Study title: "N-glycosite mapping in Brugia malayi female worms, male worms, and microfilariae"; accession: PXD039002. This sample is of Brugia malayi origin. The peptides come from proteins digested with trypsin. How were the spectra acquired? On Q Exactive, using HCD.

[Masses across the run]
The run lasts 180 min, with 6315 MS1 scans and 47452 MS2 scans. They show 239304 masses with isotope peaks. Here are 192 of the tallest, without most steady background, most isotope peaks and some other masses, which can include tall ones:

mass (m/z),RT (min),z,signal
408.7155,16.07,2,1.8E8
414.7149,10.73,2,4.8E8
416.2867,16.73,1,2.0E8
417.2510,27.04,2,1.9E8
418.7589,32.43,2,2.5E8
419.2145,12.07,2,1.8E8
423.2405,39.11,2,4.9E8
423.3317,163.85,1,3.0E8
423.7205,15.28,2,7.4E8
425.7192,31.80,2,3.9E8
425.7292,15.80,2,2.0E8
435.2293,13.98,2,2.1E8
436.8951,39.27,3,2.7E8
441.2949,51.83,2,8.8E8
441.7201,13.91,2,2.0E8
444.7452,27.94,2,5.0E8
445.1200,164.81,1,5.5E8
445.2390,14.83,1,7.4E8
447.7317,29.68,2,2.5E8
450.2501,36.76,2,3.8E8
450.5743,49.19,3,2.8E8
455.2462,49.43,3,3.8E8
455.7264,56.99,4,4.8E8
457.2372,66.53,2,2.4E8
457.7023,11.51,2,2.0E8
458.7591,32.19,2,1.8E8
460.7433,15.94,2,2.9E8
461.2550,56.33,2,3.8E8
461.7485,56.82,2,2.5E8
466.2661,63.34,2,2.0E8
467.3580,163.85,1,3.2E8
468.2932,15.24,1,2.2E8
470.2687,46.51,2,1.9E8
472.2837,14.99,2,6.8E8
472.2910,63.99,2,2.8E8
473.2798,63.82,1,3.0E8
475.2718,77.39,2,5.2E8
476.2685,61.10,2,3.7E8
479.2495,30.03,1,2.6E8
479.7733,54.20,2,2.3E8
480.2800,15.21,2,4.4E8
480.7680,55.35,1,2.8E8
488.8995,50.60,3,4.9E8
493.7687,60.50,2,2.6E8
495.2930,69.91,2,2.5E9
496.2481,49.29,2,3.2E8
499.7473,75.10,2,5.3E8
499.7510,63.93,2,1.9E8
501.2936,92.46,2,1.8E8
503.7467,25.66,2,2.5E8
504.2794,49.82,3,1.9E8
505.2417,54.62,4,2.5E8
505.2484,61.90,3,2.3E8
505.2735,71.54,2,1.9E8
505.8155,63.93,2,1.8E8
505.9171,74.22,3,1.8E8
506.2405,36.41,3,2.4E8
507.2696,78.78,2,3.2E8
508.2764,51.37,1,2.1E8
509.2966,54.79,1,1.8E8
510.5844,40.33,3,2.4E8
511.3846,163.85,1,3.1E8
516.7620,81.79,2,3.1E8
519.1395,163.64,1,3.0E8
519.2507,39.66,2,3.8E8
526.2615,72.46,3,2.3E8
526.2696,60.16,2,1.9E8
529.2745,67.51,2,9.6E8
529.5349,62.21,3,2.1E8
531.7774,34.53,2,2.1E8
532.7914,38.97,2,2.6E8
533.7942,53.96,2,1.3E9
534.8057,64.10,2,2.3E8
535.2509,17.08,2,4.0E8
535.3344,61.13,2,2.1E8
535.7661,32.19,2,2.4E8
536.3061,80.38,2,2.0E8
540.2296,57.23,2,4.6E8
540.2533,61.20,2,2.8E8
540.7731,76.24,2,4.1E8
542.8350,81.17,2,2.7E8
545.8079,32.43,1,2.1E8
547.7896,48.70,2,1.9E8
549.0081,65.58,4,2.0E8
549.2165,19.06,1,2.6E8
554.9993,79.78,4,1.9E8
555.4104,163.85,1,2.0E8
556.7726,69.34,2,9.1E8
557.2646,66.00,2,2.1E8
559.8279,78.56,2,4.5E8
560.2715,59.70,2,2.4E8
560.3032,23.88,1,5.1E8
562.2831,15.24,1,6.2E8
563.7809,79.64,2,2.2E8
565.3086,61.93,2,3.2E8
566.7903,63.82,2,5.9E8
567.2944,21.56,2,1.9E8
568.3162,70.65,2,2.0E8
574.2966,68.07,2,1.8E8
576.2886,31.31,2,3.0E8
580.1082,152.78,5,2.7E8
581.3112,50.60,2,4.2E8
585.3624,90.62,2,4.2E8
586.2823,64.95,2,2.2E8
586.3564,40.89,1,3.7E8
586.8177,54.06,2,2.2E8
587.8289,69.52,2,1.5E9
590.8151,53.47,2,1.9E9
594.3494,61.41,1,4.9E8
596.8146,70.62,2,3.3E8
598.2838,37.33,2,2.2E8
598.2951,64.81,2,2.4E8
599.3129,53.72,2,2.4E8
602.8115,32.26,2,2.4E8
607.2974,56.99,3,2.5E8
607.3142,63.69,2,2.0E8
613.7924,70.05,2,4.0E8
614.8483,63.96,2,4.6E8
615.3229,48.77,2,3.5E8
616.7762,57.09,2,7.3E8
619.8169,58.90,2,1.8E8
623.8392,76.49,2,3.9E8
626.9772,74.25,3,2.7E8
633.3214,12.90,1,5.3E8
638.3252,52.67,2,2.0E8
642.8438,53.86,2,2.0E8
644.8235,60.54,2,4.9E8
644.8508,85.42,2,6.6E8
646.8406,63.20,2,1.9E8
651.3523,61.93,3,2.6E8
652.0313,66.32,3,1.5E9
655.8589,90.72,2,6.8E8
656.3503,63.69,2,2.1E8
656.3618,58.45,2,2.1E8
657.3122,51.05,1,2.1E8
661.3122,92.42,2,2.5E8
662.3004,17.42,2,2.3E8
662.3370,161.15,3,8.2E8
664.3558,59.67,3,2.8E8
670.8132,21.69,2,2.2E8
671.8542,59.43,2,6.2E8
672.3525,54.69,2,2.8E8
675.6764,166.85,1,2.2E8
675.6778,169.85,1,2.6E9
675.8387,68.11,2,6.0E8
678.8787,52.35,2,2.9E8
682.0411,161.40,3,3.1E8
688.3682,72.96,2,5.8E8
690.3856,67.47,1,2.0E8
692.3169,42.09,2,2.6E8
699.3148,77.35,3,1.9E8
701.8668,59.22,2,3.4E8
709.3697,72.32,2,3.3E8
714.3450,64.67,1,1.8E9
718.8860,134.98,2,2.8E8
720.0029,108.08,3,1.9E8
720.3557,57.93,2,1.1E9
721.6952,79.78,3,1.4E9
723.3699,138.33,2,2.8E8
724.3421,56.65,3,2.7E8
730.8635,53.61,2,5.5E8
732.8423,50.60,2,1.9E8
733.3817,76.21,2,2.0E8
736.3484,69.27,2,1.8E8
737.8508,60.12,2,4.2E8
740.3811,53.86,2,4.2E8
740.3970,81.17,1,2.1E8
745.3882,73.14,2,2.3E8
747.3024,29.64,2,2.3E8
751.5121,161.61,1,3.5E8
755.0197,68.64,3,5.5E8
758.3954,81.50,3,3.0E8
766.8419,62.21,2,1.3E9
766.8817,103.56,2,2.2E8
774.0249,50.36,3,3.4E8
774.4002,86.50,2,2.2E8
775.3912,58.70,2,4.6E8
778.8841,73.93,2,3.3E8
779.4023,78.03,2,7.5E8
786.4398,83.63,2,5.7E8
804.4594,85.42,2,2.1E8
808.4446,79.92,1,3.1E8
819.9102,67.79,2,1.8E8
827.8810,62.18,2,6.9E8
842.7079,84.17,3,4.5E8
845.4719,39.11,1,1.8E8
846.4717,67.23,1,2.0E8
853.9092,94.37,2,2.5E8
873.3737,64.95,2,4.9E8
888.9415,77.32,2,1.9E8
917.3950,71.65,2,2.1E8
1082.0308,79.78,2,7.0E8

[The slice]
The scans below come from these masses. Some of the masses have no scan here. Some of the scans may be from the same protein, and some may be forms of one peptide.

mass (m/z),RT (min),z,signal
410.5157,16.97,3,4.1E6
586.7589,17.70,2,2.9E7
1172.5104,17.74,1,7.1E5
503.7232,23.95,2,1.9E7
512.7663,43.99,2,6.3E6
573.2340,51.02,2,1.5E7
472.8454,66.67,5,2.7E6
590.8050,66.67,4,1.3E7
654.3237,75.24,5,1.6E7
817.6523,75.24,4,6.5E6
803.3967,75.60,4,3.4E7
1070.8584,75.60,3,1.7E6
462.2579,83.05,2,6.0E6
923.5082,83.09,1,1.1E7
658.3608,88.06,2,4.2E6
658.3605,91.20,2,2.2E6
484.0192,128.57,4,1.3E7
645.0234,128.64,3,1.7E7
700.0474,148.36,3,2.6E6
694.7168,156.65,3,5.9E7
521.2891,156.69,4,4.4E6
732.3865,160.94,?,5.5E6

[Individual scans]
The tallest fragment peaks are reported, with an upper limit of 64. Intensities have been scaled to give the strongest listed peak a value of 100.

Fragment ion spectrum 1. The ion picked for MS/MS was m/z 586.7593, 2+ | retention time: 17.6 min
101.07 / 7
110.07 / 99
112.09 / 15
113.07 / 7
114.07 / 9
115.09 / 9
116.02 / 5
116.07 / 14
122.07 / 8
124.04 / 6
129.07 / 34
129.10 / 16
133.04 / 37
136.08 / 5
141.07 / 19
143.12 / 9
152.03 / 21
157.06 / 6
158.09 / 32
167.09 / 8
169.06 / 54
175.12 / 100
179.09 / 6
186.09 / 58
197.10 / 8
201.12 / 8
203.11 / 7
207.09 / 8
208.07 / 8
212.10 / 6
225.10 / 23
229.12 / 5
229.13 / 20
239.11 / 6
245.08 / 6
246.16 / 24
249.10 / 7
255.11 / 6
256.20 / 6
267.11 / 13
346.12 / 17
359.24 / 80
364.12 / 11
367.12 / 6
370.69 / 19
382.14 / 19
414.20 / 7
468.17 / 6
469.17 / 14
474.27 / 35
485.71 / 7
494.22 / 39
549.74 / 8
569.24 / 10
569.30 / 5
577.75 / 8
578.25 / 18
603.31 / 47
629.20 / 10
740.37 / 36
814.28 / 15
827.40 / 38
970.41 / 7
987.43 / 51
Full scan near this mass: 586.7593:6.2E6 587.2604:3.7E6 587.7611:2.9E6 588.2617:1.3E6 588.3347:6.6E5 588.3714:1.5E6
Peak labels: 175.12 y_1; 246.16 y_2; 359.24 y_3; 474.27 y_4; 603.31 y_5; 740.37 y_6; 370.69 y_6(2+); 827.40 y_7; 414.20 y_7(2+); 987.43 y_8; 494.22 y_8(2+); 186.09 b_2; 346.12 b_3; 814.28 b_7; 229.13 y_2-NH3; 970.41 y_8-NH3; 485.71 y_8-NH3(2+); 549.74 y_9-NH3(2+); 169.06 b_2-NH3; 158.09 a_2; 577.75 prec-H2O(2+); 578.25 prec-NH3(2+); 197.10 int(SH-CO); 201.12 int(DI-CO); 207.09 int(SH-H2O); 225.10 int(SH); 229.12 int(DI); 239.11 int(HE-CO); 245.08 int(ED); 249.10 int(HE-H2O); 267.11 int(HE); 364.12 int(HED-H2O); 382.14 int(HED); 469.17 int(SHED); 101.07 imm(Q); 110.07 imm(H); 112.09 imm(R-NH3); 133.04 imm(C(cam))
Candidate: GQC(+57.02)SHEDIAR
Match probability: 0.99
From: Fructose-bisphosphate aldolase (bma-aldo-1, A0A0H5S7G0)

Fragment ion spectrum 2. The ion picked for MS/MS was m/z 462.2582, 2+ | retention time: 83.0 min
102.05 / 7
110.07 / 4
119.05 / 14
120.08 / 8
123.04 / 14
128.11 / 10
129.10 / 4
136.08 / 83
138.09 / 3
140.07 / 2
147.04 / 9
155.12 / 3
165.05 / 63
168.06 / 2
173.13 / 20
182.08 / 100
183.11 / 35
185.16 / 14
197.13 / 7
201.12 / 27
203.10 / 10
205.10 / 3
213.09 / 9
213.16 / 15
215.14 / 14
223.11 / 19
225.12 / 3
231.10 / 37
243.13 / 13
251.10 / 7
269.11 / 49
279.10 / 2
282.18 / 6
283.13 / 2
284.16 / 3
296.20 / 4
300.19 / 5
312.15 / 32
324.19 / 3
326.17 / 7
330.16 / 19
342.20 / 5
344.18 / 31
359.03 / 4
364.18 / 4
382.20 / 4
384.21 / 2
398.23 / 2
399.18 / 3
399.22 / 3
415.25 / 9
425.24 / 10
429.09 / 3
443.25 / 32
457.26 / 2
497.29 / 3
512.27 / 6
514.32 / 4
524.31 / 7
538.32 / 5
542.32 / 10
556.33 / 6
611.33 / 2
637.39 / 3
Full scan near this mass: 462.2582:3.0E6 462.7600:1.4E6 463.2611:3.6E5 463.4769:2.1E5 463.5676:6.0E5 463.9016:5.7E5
Peak labels: 182.08 y_1; 269.11 y_2; 382.20 y_3; 201.12 b_2; 330.16 b_3; 443.25 b_4; 542.32 b_5; 251.10 y_2-H2O; 364.18 y_3-H2O; 183.11 b_2-H2O; 312.15 b_3-H2O; 425.24 b_4-H2O; 524.31 b_5-H2O; 637.39 b_6-H2O; 173.13 a_2; 415.25 a_4; 514.32 a_5; 185.16 int(LV-CO); 203.10 int(TE-CO); 213.09 int(TE-H2O); 213.16 int(LV); 215.14 int(EL-CO); 225.12 int(EL-H2O); 231.10 int(TE); 243.13 int(EL); 282.18 int(VLS-H2O); 300.19 int(VLS); 324.19 int(ELV-H2O); 326.17 int(TEL-H2O); 342.20 int(ELV); 344.18 int(TEL); 102.05 imm(E); 136.08 imm(Y)
Candidate: VTELVLSY
Match probability: 0.99
From: Fructose-bisphosphate aldolase (bma-aldo-1, A0A0H5S7G0)

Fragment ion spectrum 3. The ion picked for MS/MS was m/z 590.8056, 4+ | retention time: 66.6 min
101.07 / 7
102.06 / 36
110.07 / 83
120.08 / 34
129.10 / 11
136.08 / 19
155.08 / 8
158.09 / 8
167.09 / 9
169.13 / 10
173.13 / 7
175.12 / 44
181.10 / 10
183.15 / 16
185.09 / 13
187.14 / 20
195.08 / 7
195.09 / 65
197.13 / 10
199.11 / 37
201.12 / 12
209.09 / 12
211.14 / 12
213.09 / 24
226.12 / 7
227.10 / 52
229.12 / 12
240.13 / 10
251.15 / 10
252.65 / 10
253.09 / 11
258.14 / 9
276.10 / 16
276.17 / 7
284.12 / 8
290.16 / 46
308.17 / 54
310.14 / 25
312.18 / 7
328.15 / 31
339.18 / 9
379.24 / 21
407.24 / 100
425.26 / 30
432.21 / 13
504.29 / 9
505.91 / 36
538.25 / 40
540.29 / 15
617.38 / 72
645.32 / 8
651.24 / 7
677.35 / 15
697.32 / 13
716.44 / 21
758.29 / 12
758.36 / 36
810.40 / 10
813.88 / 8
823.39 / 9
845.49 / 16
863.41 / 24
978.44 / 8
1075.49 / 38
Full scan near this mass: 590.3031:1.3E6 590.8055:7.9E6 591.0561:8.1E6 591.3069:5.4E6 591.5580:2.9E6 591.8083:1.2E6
Peak labels: 175.12 y_1; 312.18 y_2; 425.26 y_3; 540.29 y_4; 677.35 y_5; 339.18 y_5(2+); 863.41 y_7; 432.21 y_7(2+); 978.44 y_8; 1075.49 y_9; 538.25 y_9(2+); 645.32 y_11(2+); 758.36 y_13(2+); 505.91 y_13(3+); 195.09 b_2; 308.17 b_3; 407.24 b_4; 504.29 b_5; 252.65 b_5(2+); 617.38 b_6; 716.44 b_7; 845.49 b_8; 158.09 y_1-NH3; 813.88 y_14-H2O(2+); 290.16 b_3-H2O; 167.09 a_2; 379.24 a_4; 169.13 int(VP-CO); 183.15 int(PI-CO); 185.09 int(PD-CO); 197.13 int(VP); 199.11 int(EP-CO); 201.12 int(VE-CO); 209.09 int(EP-H2O); 211.14 int(PI); 213.09 int(PD); 227.10 int(EP); 229.12 int(VE); 251.15 int(LH); 253.09 int(HD); 310.14 int(PET-H2O); 328.15 int(PET); 651.24 int(PDGEHD); 102.06 imm(E); 110.07 imm(H)
Candidate: HGLVPIVEPETLPDGEHDLHR
Match probability: 0.99
From: Fructose-bisphosphate aldolase (bma-aldo-1, A0A0H5S7G0)

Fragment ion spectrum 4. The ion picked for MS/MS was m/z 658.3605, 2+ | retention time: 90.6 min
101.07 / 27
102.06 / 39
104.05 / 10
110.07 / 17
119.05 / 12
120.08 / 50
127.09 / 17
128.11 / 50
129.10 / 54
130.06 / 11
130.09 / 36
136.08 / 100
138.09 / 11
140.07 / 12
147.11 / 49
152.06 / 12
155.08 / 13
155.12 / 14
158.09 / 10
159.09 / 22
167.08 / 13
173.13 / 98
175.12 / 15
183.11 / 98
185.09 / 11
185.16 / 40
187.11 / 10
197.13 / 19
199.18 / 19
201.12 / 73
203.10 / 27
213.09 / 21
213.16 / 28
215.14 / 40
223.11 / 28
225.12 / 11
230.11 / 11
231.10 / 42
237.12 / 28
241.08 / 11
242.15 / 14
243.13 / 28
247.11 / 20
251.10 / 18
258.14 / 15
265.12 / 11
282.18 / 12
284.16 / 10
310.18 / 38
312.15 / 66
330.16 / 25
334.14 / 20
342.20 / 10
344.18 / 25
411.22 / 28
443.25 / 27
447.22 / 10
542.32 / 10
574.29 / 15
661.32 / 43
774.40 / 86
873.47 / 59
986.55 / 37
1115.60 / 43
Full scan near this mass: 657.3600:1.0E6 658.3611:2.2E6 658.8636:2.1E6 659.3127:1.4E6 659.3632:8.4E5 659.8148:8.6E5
Relative to scan 2, this peptide measures about 392.20 Da heavier. The peaks in common include that scan's b_2, b_3, b_4 and b_5. Shifted by that mass: that scan's y_1 to 574.29 (y_4 here), y_2 to 661.32 (y_5 here), y_3 to 774.40 (y_6 here).
Peak labels: 147.11 y_1; 310.18 y_2; 411.22 y_3; 574.29 y_4; 661.32 y_5; 774.40 y_6; 873.47 y_7; 986.55 y_8; 1115.60 y_9; 201.12 b_2; 330.16 b_3; 443.25 b_4; 542.32 b_5; 129.10 y_1-H2O; 130.09 y_1-NH3; 183.11 b_2-H2O; 312.15 b_3-H2O; 173.13 a_2; 185.16 int(LV-CO); 203.10 int(TE-CO); 213.09 int(TE-H2O); 213.16 int(LV); 215.14 int(EL-CO); 223.11 int(SY-CO); 225.12 int(EL-H2O); 231.10 int(TE); 237.12 int(YT-CO); 243.13 int(EL); 247.11 int(YT-H2O); 251.10 int(SY); 265.12 int(YT); 342.20 int(ELV); 344.18 int(TEL); 102.06 imm(E); 136.08 imm(Y)
Candidate: VTELVLSYTYK
Match probability: 0.99
From: Fructose-bisphosphate aldolase (bma-aldo-1, A0A0H5S7G0)

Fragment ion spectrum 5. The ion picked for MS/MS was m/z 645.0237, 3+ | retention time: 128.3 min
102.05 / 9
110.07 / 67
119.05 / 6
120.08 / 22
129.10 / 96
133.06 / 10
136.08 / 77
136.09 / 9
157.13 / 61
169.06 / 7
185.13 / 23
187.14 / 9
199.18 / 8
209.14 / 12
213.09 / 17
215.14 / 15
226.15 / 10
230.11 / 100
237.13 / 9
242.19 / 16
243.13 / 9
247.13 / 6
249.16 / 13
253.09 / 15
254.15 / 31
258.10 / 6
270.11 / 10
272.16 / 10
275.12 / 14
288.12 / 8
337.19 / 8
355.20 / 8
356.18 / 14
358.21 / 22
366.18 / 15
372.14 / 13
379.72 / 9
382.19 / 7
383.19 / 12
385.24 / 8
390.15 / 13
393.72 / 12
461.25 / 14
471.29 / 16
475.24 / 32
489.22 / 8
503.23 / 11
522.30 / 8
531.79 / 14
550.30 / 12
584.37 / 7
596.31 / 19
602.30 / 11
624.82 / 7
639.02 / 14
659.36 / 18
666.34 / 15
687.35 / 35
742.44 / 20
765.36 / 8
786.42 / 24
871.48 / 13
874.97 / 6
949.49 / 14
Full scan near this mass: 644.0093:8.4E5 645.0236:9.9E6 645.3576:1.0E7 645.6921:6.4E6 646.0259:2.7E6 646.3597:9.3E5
Peak labels: 133.06 y_1; 230.11 y_2; 358.21 y_3; 471.29 y_4; 584.37 y_5; 742.44 y_7; 871.48 y_8; 874.97 y_15(2+); 185.13 b_2; 550.30 b_5; 687.35 b_6; 786.42 b_7; 393.72 b_7(2+); 949.49 b_8; 475.24 b_8(2+); 531.79 b_9(2+); 596.31 b_10(2+); 624.82 b_11(2+); 213.09 y_2-NH3; 666.34 b_12-H2O(2+); 157.13 a_2; 522.30 a_5; 659.36 a_6; 639.02 prec-H2O(3+); 187.14 int(TL-CO); 209.14 int(HV-CO); 215.14 int(TL); 226.15 int(KP); 237.13 int(HV); 242.19 int(LK); 243.13 int(LE); 247.13 int(HH-CO); 253.09 int(DH); 254.15 int(GTL-H2O); 270.11 int(EGT-H2O); 272.16 int(GTL); 275.12 int(HH); 288.12 int(EGT); 366.18 int(IDH); 385.24 int(GTLL); 390.15 int(DHH); 489.22 int(DHHV); 503.23 int(IDHH); 102.05 imm(E); 110.07 imm(H); 136.08 imm(Y)
Candidate: ALIDHHVYLEGTLLKPN
Match probability: 0.99
From: Fructose-bisphosphate aldolase (bma-aldo-1, A0A0H5S7G0)

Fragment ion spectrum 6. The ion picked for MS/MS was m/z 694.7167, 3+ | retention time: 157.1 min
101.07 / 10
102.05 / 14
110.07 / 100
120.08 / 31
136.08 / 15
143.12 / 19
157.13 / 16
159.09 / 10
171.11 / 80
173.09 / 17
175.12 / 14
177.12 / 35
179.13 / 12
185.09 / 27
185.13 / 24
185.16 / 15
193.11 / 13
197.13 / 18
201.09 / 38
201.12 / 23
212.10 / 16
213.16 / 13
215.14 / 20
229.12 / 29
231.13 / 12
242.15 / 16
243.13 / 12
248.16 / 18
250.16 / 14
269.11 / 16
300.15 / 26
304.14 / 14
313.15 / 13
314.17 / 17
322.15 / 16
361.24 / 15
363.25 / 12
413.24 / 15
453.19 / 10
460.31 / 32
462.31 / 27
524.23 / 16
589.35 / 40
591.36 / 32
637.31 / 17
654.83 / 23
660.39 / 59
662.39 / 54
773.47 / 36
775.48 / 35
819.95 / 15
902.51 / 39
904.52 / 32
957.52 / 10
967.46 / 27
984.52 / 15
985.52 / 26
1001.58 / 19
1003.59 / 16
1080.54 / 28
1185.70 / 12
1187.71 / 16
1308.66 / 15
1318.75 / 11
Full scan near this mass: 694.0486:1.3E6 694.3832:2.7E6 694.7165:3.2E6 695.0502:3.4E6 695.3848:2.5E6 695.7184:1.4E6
Peak labels: none
Candidate: no peptide assigned

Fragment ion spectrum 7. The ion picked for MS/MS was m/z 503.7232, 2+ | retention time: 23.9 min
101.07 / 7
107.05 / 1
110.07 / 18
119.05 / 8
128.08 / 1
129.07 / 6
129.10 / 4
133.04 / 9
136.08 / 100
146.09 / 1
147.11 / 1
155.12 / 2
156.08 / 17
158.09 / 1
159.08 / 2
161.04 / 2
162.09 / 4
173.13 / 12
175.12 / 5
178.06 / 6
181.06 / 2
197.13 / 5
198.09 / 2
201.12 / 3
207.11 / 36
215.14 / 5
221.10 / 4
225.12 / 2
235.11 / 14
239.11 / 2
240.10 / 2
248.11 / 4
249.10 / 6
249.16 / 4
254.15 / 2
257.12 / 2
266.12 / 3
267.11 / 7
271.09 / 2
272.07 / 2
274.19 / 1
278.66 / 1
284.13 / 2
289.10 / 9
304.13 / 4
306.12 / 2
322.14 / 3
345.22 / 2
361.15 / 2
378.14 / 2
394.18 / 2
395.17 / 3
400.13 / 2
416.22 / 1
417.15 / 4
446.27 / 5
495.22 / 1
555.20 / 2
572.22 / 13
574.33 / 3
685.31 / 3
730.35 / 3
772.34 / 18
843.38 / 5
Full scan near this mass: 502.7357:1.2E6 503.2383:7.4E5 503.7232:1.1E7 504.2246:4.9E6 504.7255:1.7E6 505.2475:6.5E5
Peak labels: 156.08 y_1; 284.13 y_2; 572.22 y_4; 685.31 y_5; 772.34 y_6; 843.38 y_7; 235.11 b_2; 322.14 b_3; 266.12 y_2-H2O; 267.11 y_2-NH3; 394.18 y_3-H2O; 395.17 y_3-NH3; 555.20 y_4-NH3; 304.13 b_3-H2O; 207.11 a_2; 159.08 int(AS); 173.13 int(SI-CO); 201.12 int(SI); 257.12 int(QQ); 289.10 int(C(+57.02)Q); 361.15 int(SIC(+57.02)); 417.15 int(C(+57.02)QQ); 101.07 imm(Q); 110.07 imm(H); 133.04 imm(C(cam)); 136.08 imm(Y)
Candidate: YASIC(+57.02)QQH
Match probability: 0.99
From: Fructose-bisphosphate aldolase (bma-aldo-1, A0A0H5S7G0)

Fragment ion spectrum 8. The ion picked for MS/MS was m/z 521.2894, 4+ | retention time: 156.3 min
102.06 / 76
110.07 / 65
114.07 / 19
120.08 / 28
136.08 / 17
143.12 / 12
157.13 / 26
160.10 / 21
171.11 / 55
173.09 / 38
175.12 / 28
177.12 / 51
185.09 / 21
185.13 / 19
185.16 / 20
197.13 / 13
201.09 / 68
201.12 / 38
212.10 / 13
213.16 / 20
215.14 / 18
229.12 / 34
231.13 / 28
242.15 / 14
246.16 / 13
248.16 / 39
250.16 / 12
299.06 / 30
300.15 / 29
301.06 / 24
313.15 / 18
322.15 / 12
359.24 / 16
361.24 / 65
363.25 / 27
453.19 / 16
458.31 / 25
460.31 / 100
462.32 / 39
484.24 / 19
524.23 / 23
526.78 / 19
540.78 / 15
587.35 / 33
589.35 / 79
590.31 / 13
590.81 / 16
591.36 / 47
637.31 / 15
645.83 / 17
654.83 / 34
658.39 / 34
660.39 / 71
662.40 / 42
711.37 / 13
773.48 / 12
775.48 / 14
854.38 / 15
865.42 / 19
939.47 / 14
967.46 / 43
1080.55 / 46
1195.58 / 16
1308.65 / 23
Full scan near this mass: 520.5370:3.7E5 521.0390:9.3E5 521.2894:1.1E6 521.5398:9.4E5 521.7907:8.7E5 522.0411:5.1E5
Peak labels: 175.12 y_1; 246.16 y_2; 359.24 y_3; 458.31 y_4; 587.35 y_5; 658.39 y_6; 171.11 b_2; 242.15 b_3; 967.46 b_10; 484.24 b_10(2+); 1080.55 b_11; 540.78 b_11(2+); 590.31 b_12(2+); 1308.65 b_13; 654.83 b_13(2+); 711.37 b_14(2+); 645.83 b_13-H2O(2+); 143.12 a_2; 939.47 a_10; 300.15 int(TTP); 322.15 int(PSH); 453.19 int(PSHM); 524.23 int(PSHMA); 637.31 int(PSHMAL); 102.06 imm(E); 110.07 imm(H); 590.81 b_12(2+) 13C
Candidate: IGATTPSHMALVEIAEVLAR picked at isotope +3
Match probability: 0.99
From: Fructose-bisphosphate aldolase (bma-aldo-1, A0A0H5S7G0)

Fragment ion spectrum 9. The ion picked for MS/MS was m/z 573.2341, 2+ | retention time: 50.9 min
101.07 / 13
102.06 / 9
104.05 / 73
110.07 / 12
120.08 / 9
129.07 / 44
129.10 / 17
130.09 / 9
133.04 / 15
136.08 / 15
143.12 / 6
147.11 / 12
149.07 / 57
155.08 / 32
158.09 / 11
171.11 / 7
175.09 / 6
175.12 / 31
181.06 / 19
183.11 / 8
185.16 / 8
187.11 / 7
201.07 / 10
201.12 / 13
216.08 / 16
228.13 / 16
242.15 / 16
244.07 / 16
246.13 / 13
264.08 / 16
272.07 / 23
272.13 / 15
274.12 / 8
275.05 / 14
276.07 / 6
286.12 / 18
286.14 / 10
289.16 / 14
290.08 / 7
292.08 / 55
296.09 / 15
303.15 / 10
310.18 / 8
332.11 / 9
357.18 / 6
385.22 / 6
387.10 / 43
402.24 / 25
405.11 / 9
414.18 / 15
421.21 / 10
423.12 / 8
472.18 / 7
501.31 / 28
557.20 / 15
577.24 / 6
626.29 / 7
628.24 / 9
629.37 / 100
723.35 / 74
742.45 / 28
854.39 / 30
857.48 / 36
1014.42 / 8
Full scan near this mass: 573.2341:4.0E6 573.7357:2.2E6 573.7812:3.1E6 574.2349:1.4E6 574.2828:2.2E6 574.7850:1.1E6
Peak labels: 147.11 y_1; 310.18 y_2; 626.29 y_5; 723.35 y_6; 854.39 y_7; 1014.42 y_8; 292.08 b_2; 423.12 b_3; 129.10 y_1-H2O; 130.09 y_1-NH3; 421.21 y_3-NH3; 405.11 b_3-H2O; 264.08 a_2; 286.12 int(MPG); 414.18 int(PGMQ); 577.24 int(PGMQY); 101.07 imm(Q); 104.05 imm(M); 133.04 imm(C(cam)); 136.08 imm(Y)
Candidate: MC(+57.02)MPGMQYK
Match probability: 0.99
From: Fructose-bisphosphate aldolase (bma-aldo-1, A0A0H5S7G0)

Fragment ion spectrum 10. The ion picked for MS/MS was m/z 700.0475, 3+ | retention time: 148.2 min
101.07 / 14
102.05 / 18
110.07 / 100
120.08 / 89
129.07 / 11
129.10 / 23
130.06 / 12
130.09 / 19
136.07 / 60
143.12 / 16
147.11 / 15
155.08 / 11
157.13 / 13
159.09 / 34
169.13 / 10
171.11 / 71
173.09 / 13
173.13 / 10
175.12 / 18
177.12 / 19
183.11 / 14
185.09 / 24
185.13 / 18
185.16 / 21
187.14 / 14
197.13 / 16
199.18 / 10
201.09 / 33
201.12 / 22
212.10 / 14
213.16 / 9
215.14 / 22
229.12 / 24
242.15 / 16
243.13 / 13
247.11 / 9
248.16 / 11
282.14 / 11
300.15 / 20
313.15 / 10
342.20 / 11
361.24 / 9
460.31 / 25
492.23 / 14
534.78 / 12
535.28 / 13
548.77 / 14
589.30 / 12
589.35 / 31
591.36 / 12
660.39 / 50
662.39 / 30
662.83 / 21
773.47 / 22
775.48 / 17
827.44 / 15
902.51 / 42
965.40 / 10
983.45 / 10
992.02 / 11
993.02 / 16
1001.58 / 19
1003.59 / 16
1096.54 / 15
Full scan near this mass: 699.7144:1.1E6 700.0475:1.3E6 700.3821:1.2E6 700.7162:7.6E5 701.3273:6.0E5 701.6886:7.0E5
Peak labels: 175.12 y_1; 171.11 b_2; 242.15 b_3; 983.45 b_10; 492.23 b_10(2+); 1096.54 b_11; 548.77 b_11(2+); 662.83 b_13(2+); 589.30 b_12-H2O(2+); 143.12 a_2; 282.14 int(TTP-H2O); 300.15 int(TTP); 342.20 int(LVE); 102.05 imm(E); 110.07 imm(H)
Candidate: IGATTPSHM(+15.99)ALVEIAEVLAR picked at isotope +3
Match probability: 0.20
Lower-ranked matches: IGATTP(+15.99)SHMALVEIAEVLAR picked at isotope +3 - 0.05; something unlisted - 0.75
Same sequence; the site is what is uncertain.
From: Fructose-bisphosphate aldolase (bma-aldo-1, A0A0H5S7G0), if the peptide is right

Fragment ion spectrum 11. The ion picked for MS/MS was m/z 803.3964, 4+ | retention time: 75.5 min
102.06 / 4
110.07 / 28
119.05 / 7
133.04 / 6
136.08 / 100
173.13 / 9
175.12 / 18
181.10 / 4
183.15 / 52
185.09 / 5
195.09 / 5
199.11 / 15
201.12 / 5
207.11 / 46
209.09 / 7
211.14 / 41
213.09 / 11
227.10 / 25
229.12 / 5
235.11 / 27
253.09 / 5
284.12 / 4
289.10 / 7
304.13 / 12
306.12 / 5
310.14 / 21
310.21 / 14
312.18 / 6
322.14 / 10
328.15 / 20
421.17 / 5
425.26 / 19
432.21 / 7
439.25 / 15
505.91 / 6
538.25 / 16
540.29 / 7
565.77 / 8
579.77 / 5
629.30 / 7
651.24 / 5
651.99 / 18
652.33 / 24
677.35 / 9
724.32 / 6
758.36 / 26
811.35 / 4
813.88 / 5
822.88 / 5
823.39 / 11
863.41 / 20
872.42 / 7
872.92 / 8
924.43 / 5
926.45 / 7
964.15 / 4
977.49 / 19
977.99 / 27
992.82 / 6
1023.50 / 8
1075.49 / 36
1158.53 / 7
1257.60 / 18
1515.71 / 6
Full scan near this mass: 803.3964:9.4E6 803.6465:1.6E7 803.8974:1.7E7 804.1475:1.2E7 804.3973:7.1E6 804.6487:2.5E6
Compared with scan 3, this peptide measures about 850.36 Da heavier. Recurring here: that scan's y_4, y_5, y_7, y_7(2+), y_9, y_9(2+), y_13(2+) and y_13(3+). Moved by the same mass: that scan's b_3 to 1158.53 (b_10 here), b_4 to 1257.60 (b_11 here).
Peak labels: 175.12 y_1; 312.18 y_2; 425.26 y_3; 540.29 y_4; 677.35 y_5; 863.41 y_7; 432.21 y_7(2+); 1075.49 y_9; 538.25 y_9(2+); 1515.71 y_13; 758.36 y_13(2+); 505.91 y_13(3+); 822.88 y_14(2+); 872.42 y_15(2+); 977.49 y_17(2+); 651.99 y_17(3+); 992.82 y_26(3+); 235.11 b_2; 322.14 b_3; 1158.53 b_10; 579.77 b_10(2+); 1257.60 b_11; 629.30 b_11(2+); 813.88 y_14-H2O(2+); 304.13 b_3-H2O; 207.11 a_2; 173.13 int(SI-CO); 183.15 int(PI-CO); 185.09 int(PD-CO); 195.09 int(HG); 199.11 int(EP-CO); 201.12 int(SI); 209.09 int(EP-H2O); 211.14 int(PI); 213.09 int(PD); 227.10 int(EP); 229.12 int(VE); 253.09 int(HD); 289.10 int(C(+57.02)Q); 310.14 int(PET-H2O); 310.21 int(LVP); 328.15 int(PET); 439.25 int(PIVE); 651.24 int(PDGEHD); 102.06 imm(E); 110.07 imm(H); 133.04 imm(C(cam)); 136.08 imm(Y); 652.33 y_17(3+) 13C; 872.92 y_15(2+) 13C; 977.99 y_17(2+) 13C
Candidate: YASIC(+57.02)QQHGLVPIVEPETLPDGEHDLHR
Match probability: 0.99
From: Fructose-bisphosphate aldolase (bma-aldo-1, A0A0H5S7G0)

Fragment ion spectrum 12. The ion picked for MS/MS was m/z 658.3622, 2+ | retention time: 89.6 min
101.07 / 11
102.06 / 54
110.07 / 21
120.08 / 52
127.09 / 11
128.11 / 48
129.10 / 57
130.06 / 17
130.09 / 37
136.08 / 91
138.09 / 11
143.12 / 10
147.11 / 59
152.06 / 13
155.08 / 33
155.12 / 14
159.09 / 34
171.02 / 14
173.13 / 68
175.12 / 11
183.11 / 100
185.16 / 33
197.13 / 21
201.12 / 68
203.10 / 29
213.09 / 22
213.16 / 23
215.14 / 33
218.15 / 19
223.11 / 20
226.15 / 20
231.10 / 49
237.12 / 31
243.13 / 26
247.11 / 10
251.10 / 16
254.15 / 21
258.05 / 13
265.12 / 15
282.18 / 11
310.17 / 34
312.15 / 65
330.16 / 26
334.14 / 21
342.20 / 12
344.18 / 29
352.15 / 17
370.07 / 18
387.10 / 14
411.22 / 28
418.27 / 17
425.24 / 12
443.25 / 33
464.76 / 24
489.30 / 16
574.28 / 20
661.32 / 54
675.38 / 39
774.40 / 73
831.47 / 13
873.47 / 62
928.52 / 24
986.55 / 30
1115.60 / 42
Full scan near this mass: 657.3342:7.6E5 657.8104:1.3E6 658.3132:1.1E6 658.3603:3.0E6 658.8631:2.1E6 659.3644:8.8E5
Same precursor as scan 4. Shared peaks include scan 4's y_2, y_3, y_4, y_5, y_6, y_7, y_8 and y_9.
Peak labels: 147.11 y_1; 310.17 y_2; 411.22 y_3; 574.28 y_4; 661.32 y_5; 774.40 y_6; 873.47 y_7; 986.55 y_8; 1115.60 y_9; 201.12 b_2; 330.16 b_3; 443.25 b_4; 129.10 y_1-H2O; 130.09 y_1-NH3; 183.11 b_2-H2O; 312.15 b_3-H2O; 425.24 b_4-H2O; 173.13 a_2; 185.16 int(LV-CO); 203.10 int(TE-CO); 213.09 int(TE-H2O); 213.16 int(LV); 215.14 int(EL-CO); 223.11 int(SY-CO); 231.10 int(TE); 237.12 int(YT-CO); 243.13 int(EL); 247.11 int(YT-H2O); 251.10 int(SY); 265.12 int(YT); 334.14 int(SYT-H2O); 342.20 int(ELV); 344.18 int(TEL); 352.15 int(SYT); 102.06 imm(E); 136.08 imm(Y)
Candidate: VTELVLSYTYK
Match probability: 0.99
From: Fructose-bisphosphate aldolase (bma-aldo-1, A0A0H5S7G0)

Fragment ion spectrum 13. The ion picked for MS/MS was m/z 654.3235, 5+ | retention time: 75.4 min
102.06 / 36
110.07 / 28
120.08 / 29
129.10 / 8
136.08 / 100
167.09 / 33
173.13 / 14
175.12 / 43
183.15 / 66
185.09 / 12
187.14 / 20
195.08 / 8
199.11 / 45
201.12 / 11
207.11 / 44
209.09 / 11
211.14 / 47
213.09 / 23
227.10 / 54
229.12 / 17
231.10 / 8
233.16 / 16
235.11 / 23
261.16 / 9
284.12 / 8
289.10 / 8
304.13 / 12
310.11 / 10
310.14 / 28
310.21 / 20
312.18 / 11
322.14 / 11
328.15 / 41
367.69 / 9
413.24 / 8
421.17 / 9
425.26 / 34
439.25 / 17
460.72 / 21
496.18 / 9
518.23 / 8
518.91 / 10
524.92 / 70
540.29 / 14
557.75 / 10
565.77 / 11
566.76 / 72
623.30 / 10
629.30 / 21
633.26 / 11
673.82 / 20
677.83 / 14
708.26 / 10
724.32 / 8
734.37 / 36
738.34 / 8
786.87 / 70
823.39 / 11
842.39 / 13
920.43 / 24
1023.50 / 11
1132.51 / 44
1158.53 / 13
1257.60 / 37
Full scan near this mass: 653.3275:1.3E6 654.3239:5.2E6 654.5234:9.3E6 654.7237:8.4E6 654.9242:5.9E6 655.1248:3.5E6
Against scan 11, this peptide measures about 57.02 Da heavier. The peaks in common include scan 11's b_3, b_10, b_11, b_11(2+), y_1, y_2, y_3 and y_4. Moved by the same mass, divided by the ion's charge: that scan's y_5 to 734.37, y_7 to 920.43, y_7(2+) to 460.72, y_9 to 1132.51, y_9(2+) to 566.76.
Peak labels: 175.12 y_1; 312.18 y_2; 425.26 y_3; 540.29 y_4; 734.37 y_5; 367.69 y_5(2+); 920.43 y_7; 460.72 y_7(2+); 518.23 y_8(2+); 1132.51 y_9; 566.76 y_9(2+); 623.30 y_10(2+); 673.82 y_11(2+); 738.34 y_12(2+); 786.87 y_13(2+); 524.92 y_13(3+); 235.11 b_2; 322.14 b_3; 1158.53 b_10; 1257.60 b_11; 629.30 b_11(2+); 677.83 b_12(2+); 557.75 y_9-H2O(2+); 842.39 y_14-H2O(2+); 304.13 b_3-H2O; 207.11 a_2; 173.13 int(SI-CO); 183.15 int(PI-CO); 185.09 int(PD-CO); 199.11 int(EP-CO); 201.12 int(SI); 209.09 int(EP-H2O); 211.14 int(PI); 213.09 int(PD); 227.10 int(EP); 229.12 int(VE); 231.10 int(ET); 289.10 int(C(+57.02)Q); 310.11 int(H(+57.02)D); 310.14 int(PET-H2O); 310.21 int(LVP); 328.15 int(PET); 439.25 int(PIVE); 496.18 int(DGEH(+57.02)); 708.26 int(PDGEH(+57.02)D); 102.06 imm(E); 110.07 imm(H); 136.08 imm(Y)
Candidate: YASIC(+57.02)QQHGLVPIVEPETLPDGEH(+57.02)DLHR
Match probability: 0.90
From: Fructose-bisphosphate aldolase (bma-aldo-1, A0A0H5S7G0)

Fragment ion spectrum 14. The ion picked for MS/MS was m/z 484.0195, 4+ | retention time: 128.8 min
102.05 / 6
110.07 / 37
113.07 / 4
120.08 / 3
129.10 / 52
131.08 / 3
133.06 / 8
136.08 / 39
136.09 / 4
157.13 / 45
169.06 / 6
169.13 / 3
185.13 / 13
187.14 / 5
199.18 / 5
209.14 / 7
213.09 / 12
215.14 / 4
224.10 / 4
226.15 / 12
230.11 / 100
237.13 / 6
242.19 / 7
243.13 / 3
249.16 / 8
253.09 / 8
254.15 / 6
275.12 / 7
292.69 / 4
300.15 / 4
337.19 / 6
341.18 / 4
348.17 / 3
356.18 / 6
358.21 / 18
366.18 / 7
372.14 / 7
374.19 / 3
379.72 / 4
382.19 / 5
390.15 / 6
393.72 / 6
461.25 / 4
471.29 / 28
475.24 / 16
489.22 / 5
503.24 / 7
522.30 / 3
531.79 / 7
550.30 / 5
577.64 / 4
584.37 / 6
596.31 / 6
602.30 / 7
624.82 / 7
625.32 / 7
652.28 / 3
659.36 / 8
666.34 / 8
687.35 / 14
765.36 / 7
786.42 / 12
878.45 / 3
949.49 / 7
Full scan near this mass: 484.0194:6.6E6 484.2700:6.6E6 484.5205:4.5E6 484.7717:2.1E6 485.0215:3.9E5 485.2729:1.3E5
Same neutral mass as scan 5, at another charge. Recurring here: that scan's b_9(2+), b_10(2+), b_11(2+), y_1, y_2, y_3, y_4 and y_5.
Peak labels: 133.06 y_1; 230.11 y_2; 358.21 y_3; 471.29 y_4; 584.37 y_5; 292.69 y_5(2+); 185.13 b_2; 550.30 b_5; 687.35 b_6; 786.42 b_7; 393.72 b_7(2+); 949.49 b_8; 475.24 b_8(2+); 531.79 b_9(2+); 596.31 b_10(2+); 624.82 b_11(2+); 213.09 y_2-NH3; 341.18 y_3-NH3; 666.34 b_12-H2O(2+); 157.13 a_2; 522.30 a_5; 659.36 a_6; 187.14 int(TL-CO); 209.14 int(HV-CO); 215.14 int(TL); 226.15 int(KP); 237.13 int(HV); 242.19 int(LK); 243.13 int(LE); 253.09 int(DH); 275.12 int(HH); 300.15 int(LEG); 366.18 int(IDH); 374.19 int(HHV); 390.15 int(DHH); 489.22 int(DHHV); 503.24 int(IDHH); 102.05 imm(E); 110.07 imm(H); 136.08 imm(Y); 625.32 b_11(2+) 13C
Candidate: ALIDHHVYLEGTLLKPN
Match probability: 0.99
From: Fructose-bisphosphate aldolase (bma-aldo-1, A0A0H5S7G0)

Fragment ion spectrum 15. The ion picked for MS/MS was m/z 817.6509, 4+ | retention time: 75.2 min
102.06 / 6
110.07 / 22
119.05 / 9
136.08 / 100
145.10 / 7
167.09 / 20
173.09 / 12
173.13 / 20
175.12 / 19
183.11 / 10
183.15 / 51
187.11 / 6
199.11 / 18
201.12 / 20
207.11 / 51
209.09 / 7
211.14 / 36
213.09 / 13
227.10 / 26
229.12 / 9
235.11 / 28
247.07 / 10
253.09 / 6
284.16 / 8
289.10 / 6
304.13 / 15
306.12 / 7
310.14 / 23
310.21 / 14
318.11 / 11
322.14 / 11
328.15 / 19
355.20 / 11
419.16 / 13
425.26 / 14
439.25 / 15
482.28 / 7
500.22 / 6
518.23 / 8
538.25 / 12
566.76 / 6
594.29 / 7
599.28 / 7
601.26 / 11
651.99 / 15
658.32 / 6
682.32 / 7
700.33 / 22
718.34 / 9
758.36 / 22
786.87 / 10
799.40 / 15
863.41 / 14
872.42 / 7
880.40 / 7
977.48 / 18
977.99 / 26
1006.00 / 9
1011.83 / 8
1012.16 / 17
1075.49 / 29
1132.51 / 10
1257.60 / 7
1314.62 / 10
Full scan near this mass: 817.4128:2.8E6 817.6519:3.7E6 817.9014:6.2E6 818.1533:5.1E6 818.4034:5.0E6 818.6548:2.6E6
Peak labels: 175.12 y_1; 425.26 y_3; 863.41 y_7; 1075.49 y_9; 538.25 y_9(2+); 758.36 y_13(2+); 872.42 y_15(2+); 977.48 y_17(2+); 651.99 y_17(3+); 1011.83 y_26(3+); 235.11 b_2; 322.14 b_3; 1314.62 b_11; 304.13 b_3-H2O; 207.11 a_2; 310.14 int(PET-H2O); 310.21 int(LVP); 328.15 int(PET); 439.25 int(PIVE); 102.06 imm(E); 110.07 imm(H); 136.08 imm(Y); 977.99 y_17(2+) 13C; 1012.16 y_26(3+) 13C
Candidate: YASIC(+57.02)QQH(+57.02)GLVPIVEPETLPDGEHDLHR
Match probability: 0.40
Lower-ranked matches: something unlisted - 0.60
From: Fructose-bisphosphate aldolase (bma-aldo-1, A0A0H5S7G0), if the peptide is right

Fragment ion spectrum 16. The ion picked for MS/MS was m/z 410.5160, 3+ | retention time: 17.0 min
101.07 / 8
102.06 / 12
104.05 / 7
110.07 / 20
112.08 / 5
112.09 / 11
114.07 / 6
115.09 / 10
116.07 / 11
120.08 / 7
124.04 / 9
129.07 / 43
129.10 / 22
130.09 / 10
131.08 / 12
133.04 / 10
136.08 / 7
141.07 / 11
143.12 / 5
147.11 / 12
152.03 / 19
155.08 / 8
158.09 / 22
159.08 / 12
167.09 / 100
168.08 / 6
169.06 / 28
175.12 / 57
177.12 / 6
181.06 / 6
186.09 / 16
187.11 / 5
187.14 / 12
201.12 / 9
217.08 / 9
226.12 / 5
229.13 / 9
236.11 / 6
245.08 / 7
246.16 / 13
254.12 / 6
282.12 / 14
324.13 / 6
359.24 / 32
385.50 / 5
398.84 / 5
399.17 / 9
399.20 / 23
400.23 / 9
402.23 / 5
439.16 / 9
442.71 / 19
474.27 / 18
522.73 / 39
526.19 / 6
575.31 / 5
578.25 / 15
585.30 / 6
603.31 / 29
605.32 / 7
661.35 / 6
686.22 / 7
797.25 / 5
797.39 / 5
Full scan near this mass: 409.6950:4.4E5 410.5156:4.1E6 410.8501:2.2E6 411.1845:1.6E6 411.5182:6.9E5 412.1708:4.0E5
Against scan 1, the neutral mass is about 57.02 Da heavier. Recurring here: scan 1's b_2, y_1, y_2, y_3, y_4 and y_5. Shifted by that mass, divided by the ion's charge: that scan's y_6 to 797.39, y_6(2+) to 399.20, y_7(2+) to 442.71, y_8(2+) to 522.73.
Peak labels: 175.12 y_1; 246.16 y_2; 359.24 y_3; 474.27 y_4; 603.31 y_5; 797.39 y_6; 399.20 y_6(2+); 442.71 y_7(2+); 522.73 y_8(2+); 186.09 b_2; 229.13 y_2-NH3; 585.30 y_5-H2O; 578.25 y_9-NH3(2+); 168.08 b_2-H2O; 169.06 b_2-NH3; 158.09 a_2; 217.08 int(ED-CO); 245.08 int(ED); 254.12 int(SH(+57.02)-CO); 282.12 int(SH(+57.02)); 324.13 int(H(+57.02)E); 439.16 int(H(+57.02)ED); 526.19 int(SH(+57.02)ED); 101.07 imm(Q); 102.06 imm(E); 110.07 imm(H); 112.09 imm(R-NH3); 133.04 imm(C(cam))
Candidate: GQC(+57.02)SH(+57.02)EDIAR
Match probability: 0.75
Lower-ranked matches: something unlisted - 0.25
From: Fructose-bisphosphate aldolase (bma-aldo-1, A0A0H5S7G0), if the peptide is right

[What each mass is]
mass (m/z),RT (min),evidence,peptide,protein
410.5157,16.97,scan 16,GQC(+57.02)SH(+57.02)EDIAR (uncertain),"bma-aldo-1, if the peptide is right"
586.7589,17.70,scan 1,GQC(+57.02)SHEDIAR,bma-aldo-1
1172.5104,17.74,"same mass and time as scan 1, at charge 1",GQC(+57.02)SHEDIAR,bma-aldo-1
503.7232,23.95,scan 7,YASIC(+57.02)QQH,bma-aldo-1
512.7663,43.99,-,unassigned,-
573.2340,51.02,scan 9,MC(+57.02)MPGMQYK,bma-aldo-1
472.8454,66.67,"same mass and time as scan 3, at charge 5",HGLVPIVEPETLPDGEHDLHR,bma-aldo-1
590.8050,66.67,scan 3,HGLVPIVEPETLPDGEHDLHR,bma-aldo-1
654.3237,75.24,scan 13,YASIC(+57.02)QQHGLVPIVEPETLPDGEH(+57.02)DLHR,bma-aldo-1
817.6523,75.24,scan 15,YASIC(+57.02)QQH(+57.02)GLVPIVEPETLPDGEHDLHR (only a guess),"bma-aldo-1, if the peptide is right"
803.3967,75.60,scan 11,YASIC(+57.02)QQHGLVPIVEPETLPDGEHDLHR,bma-aldo-1
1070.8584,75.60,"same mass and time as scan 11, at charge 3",YASIC(+57.02)QQHGLVPIVEPETLPDGEHDLHR,bma-aldo-1
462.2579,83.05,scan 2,VTELVLSY,bma-aldo-1
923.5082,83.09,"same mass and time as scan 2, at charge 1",VTELVLSY,bma-aldo-1
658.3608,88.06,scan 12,VTELVLSYTYK,bma-aldo-1
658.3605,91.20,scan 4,VTELVLSYTYK,bma-aldo-1
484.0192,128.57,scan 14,ALIDHHVYLEGTLLKPN,bma-aldo-1
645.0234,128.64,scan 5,ALIDHHVYLEGTLLKPN,bma-aldo-1
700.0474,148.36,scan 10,IGATTPSHM(+15.99)ALVEIAEVLAR picked at isotope +3 (only a guess),"bma-aldo-1, if the peptide is right"
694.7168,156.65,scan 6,unassigned,-
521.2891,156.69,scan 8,IGATTPSHMALVEIAEVLAR picked at isotope +3,bma-aldo-1
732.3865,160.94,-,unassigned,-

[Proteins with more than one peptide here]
- Scans 1, 2, 3, 4, 5, 7, 8, 9, 11, 12, 13 and 14: 9 peptides of Fructose-bisphosphate aldolase (bma-aldo-1, A0A0H5S7G0). These scans cover residues 154-201 and 205-251 of its 363 residues. Scans 10, 15 and 16 may belong here too.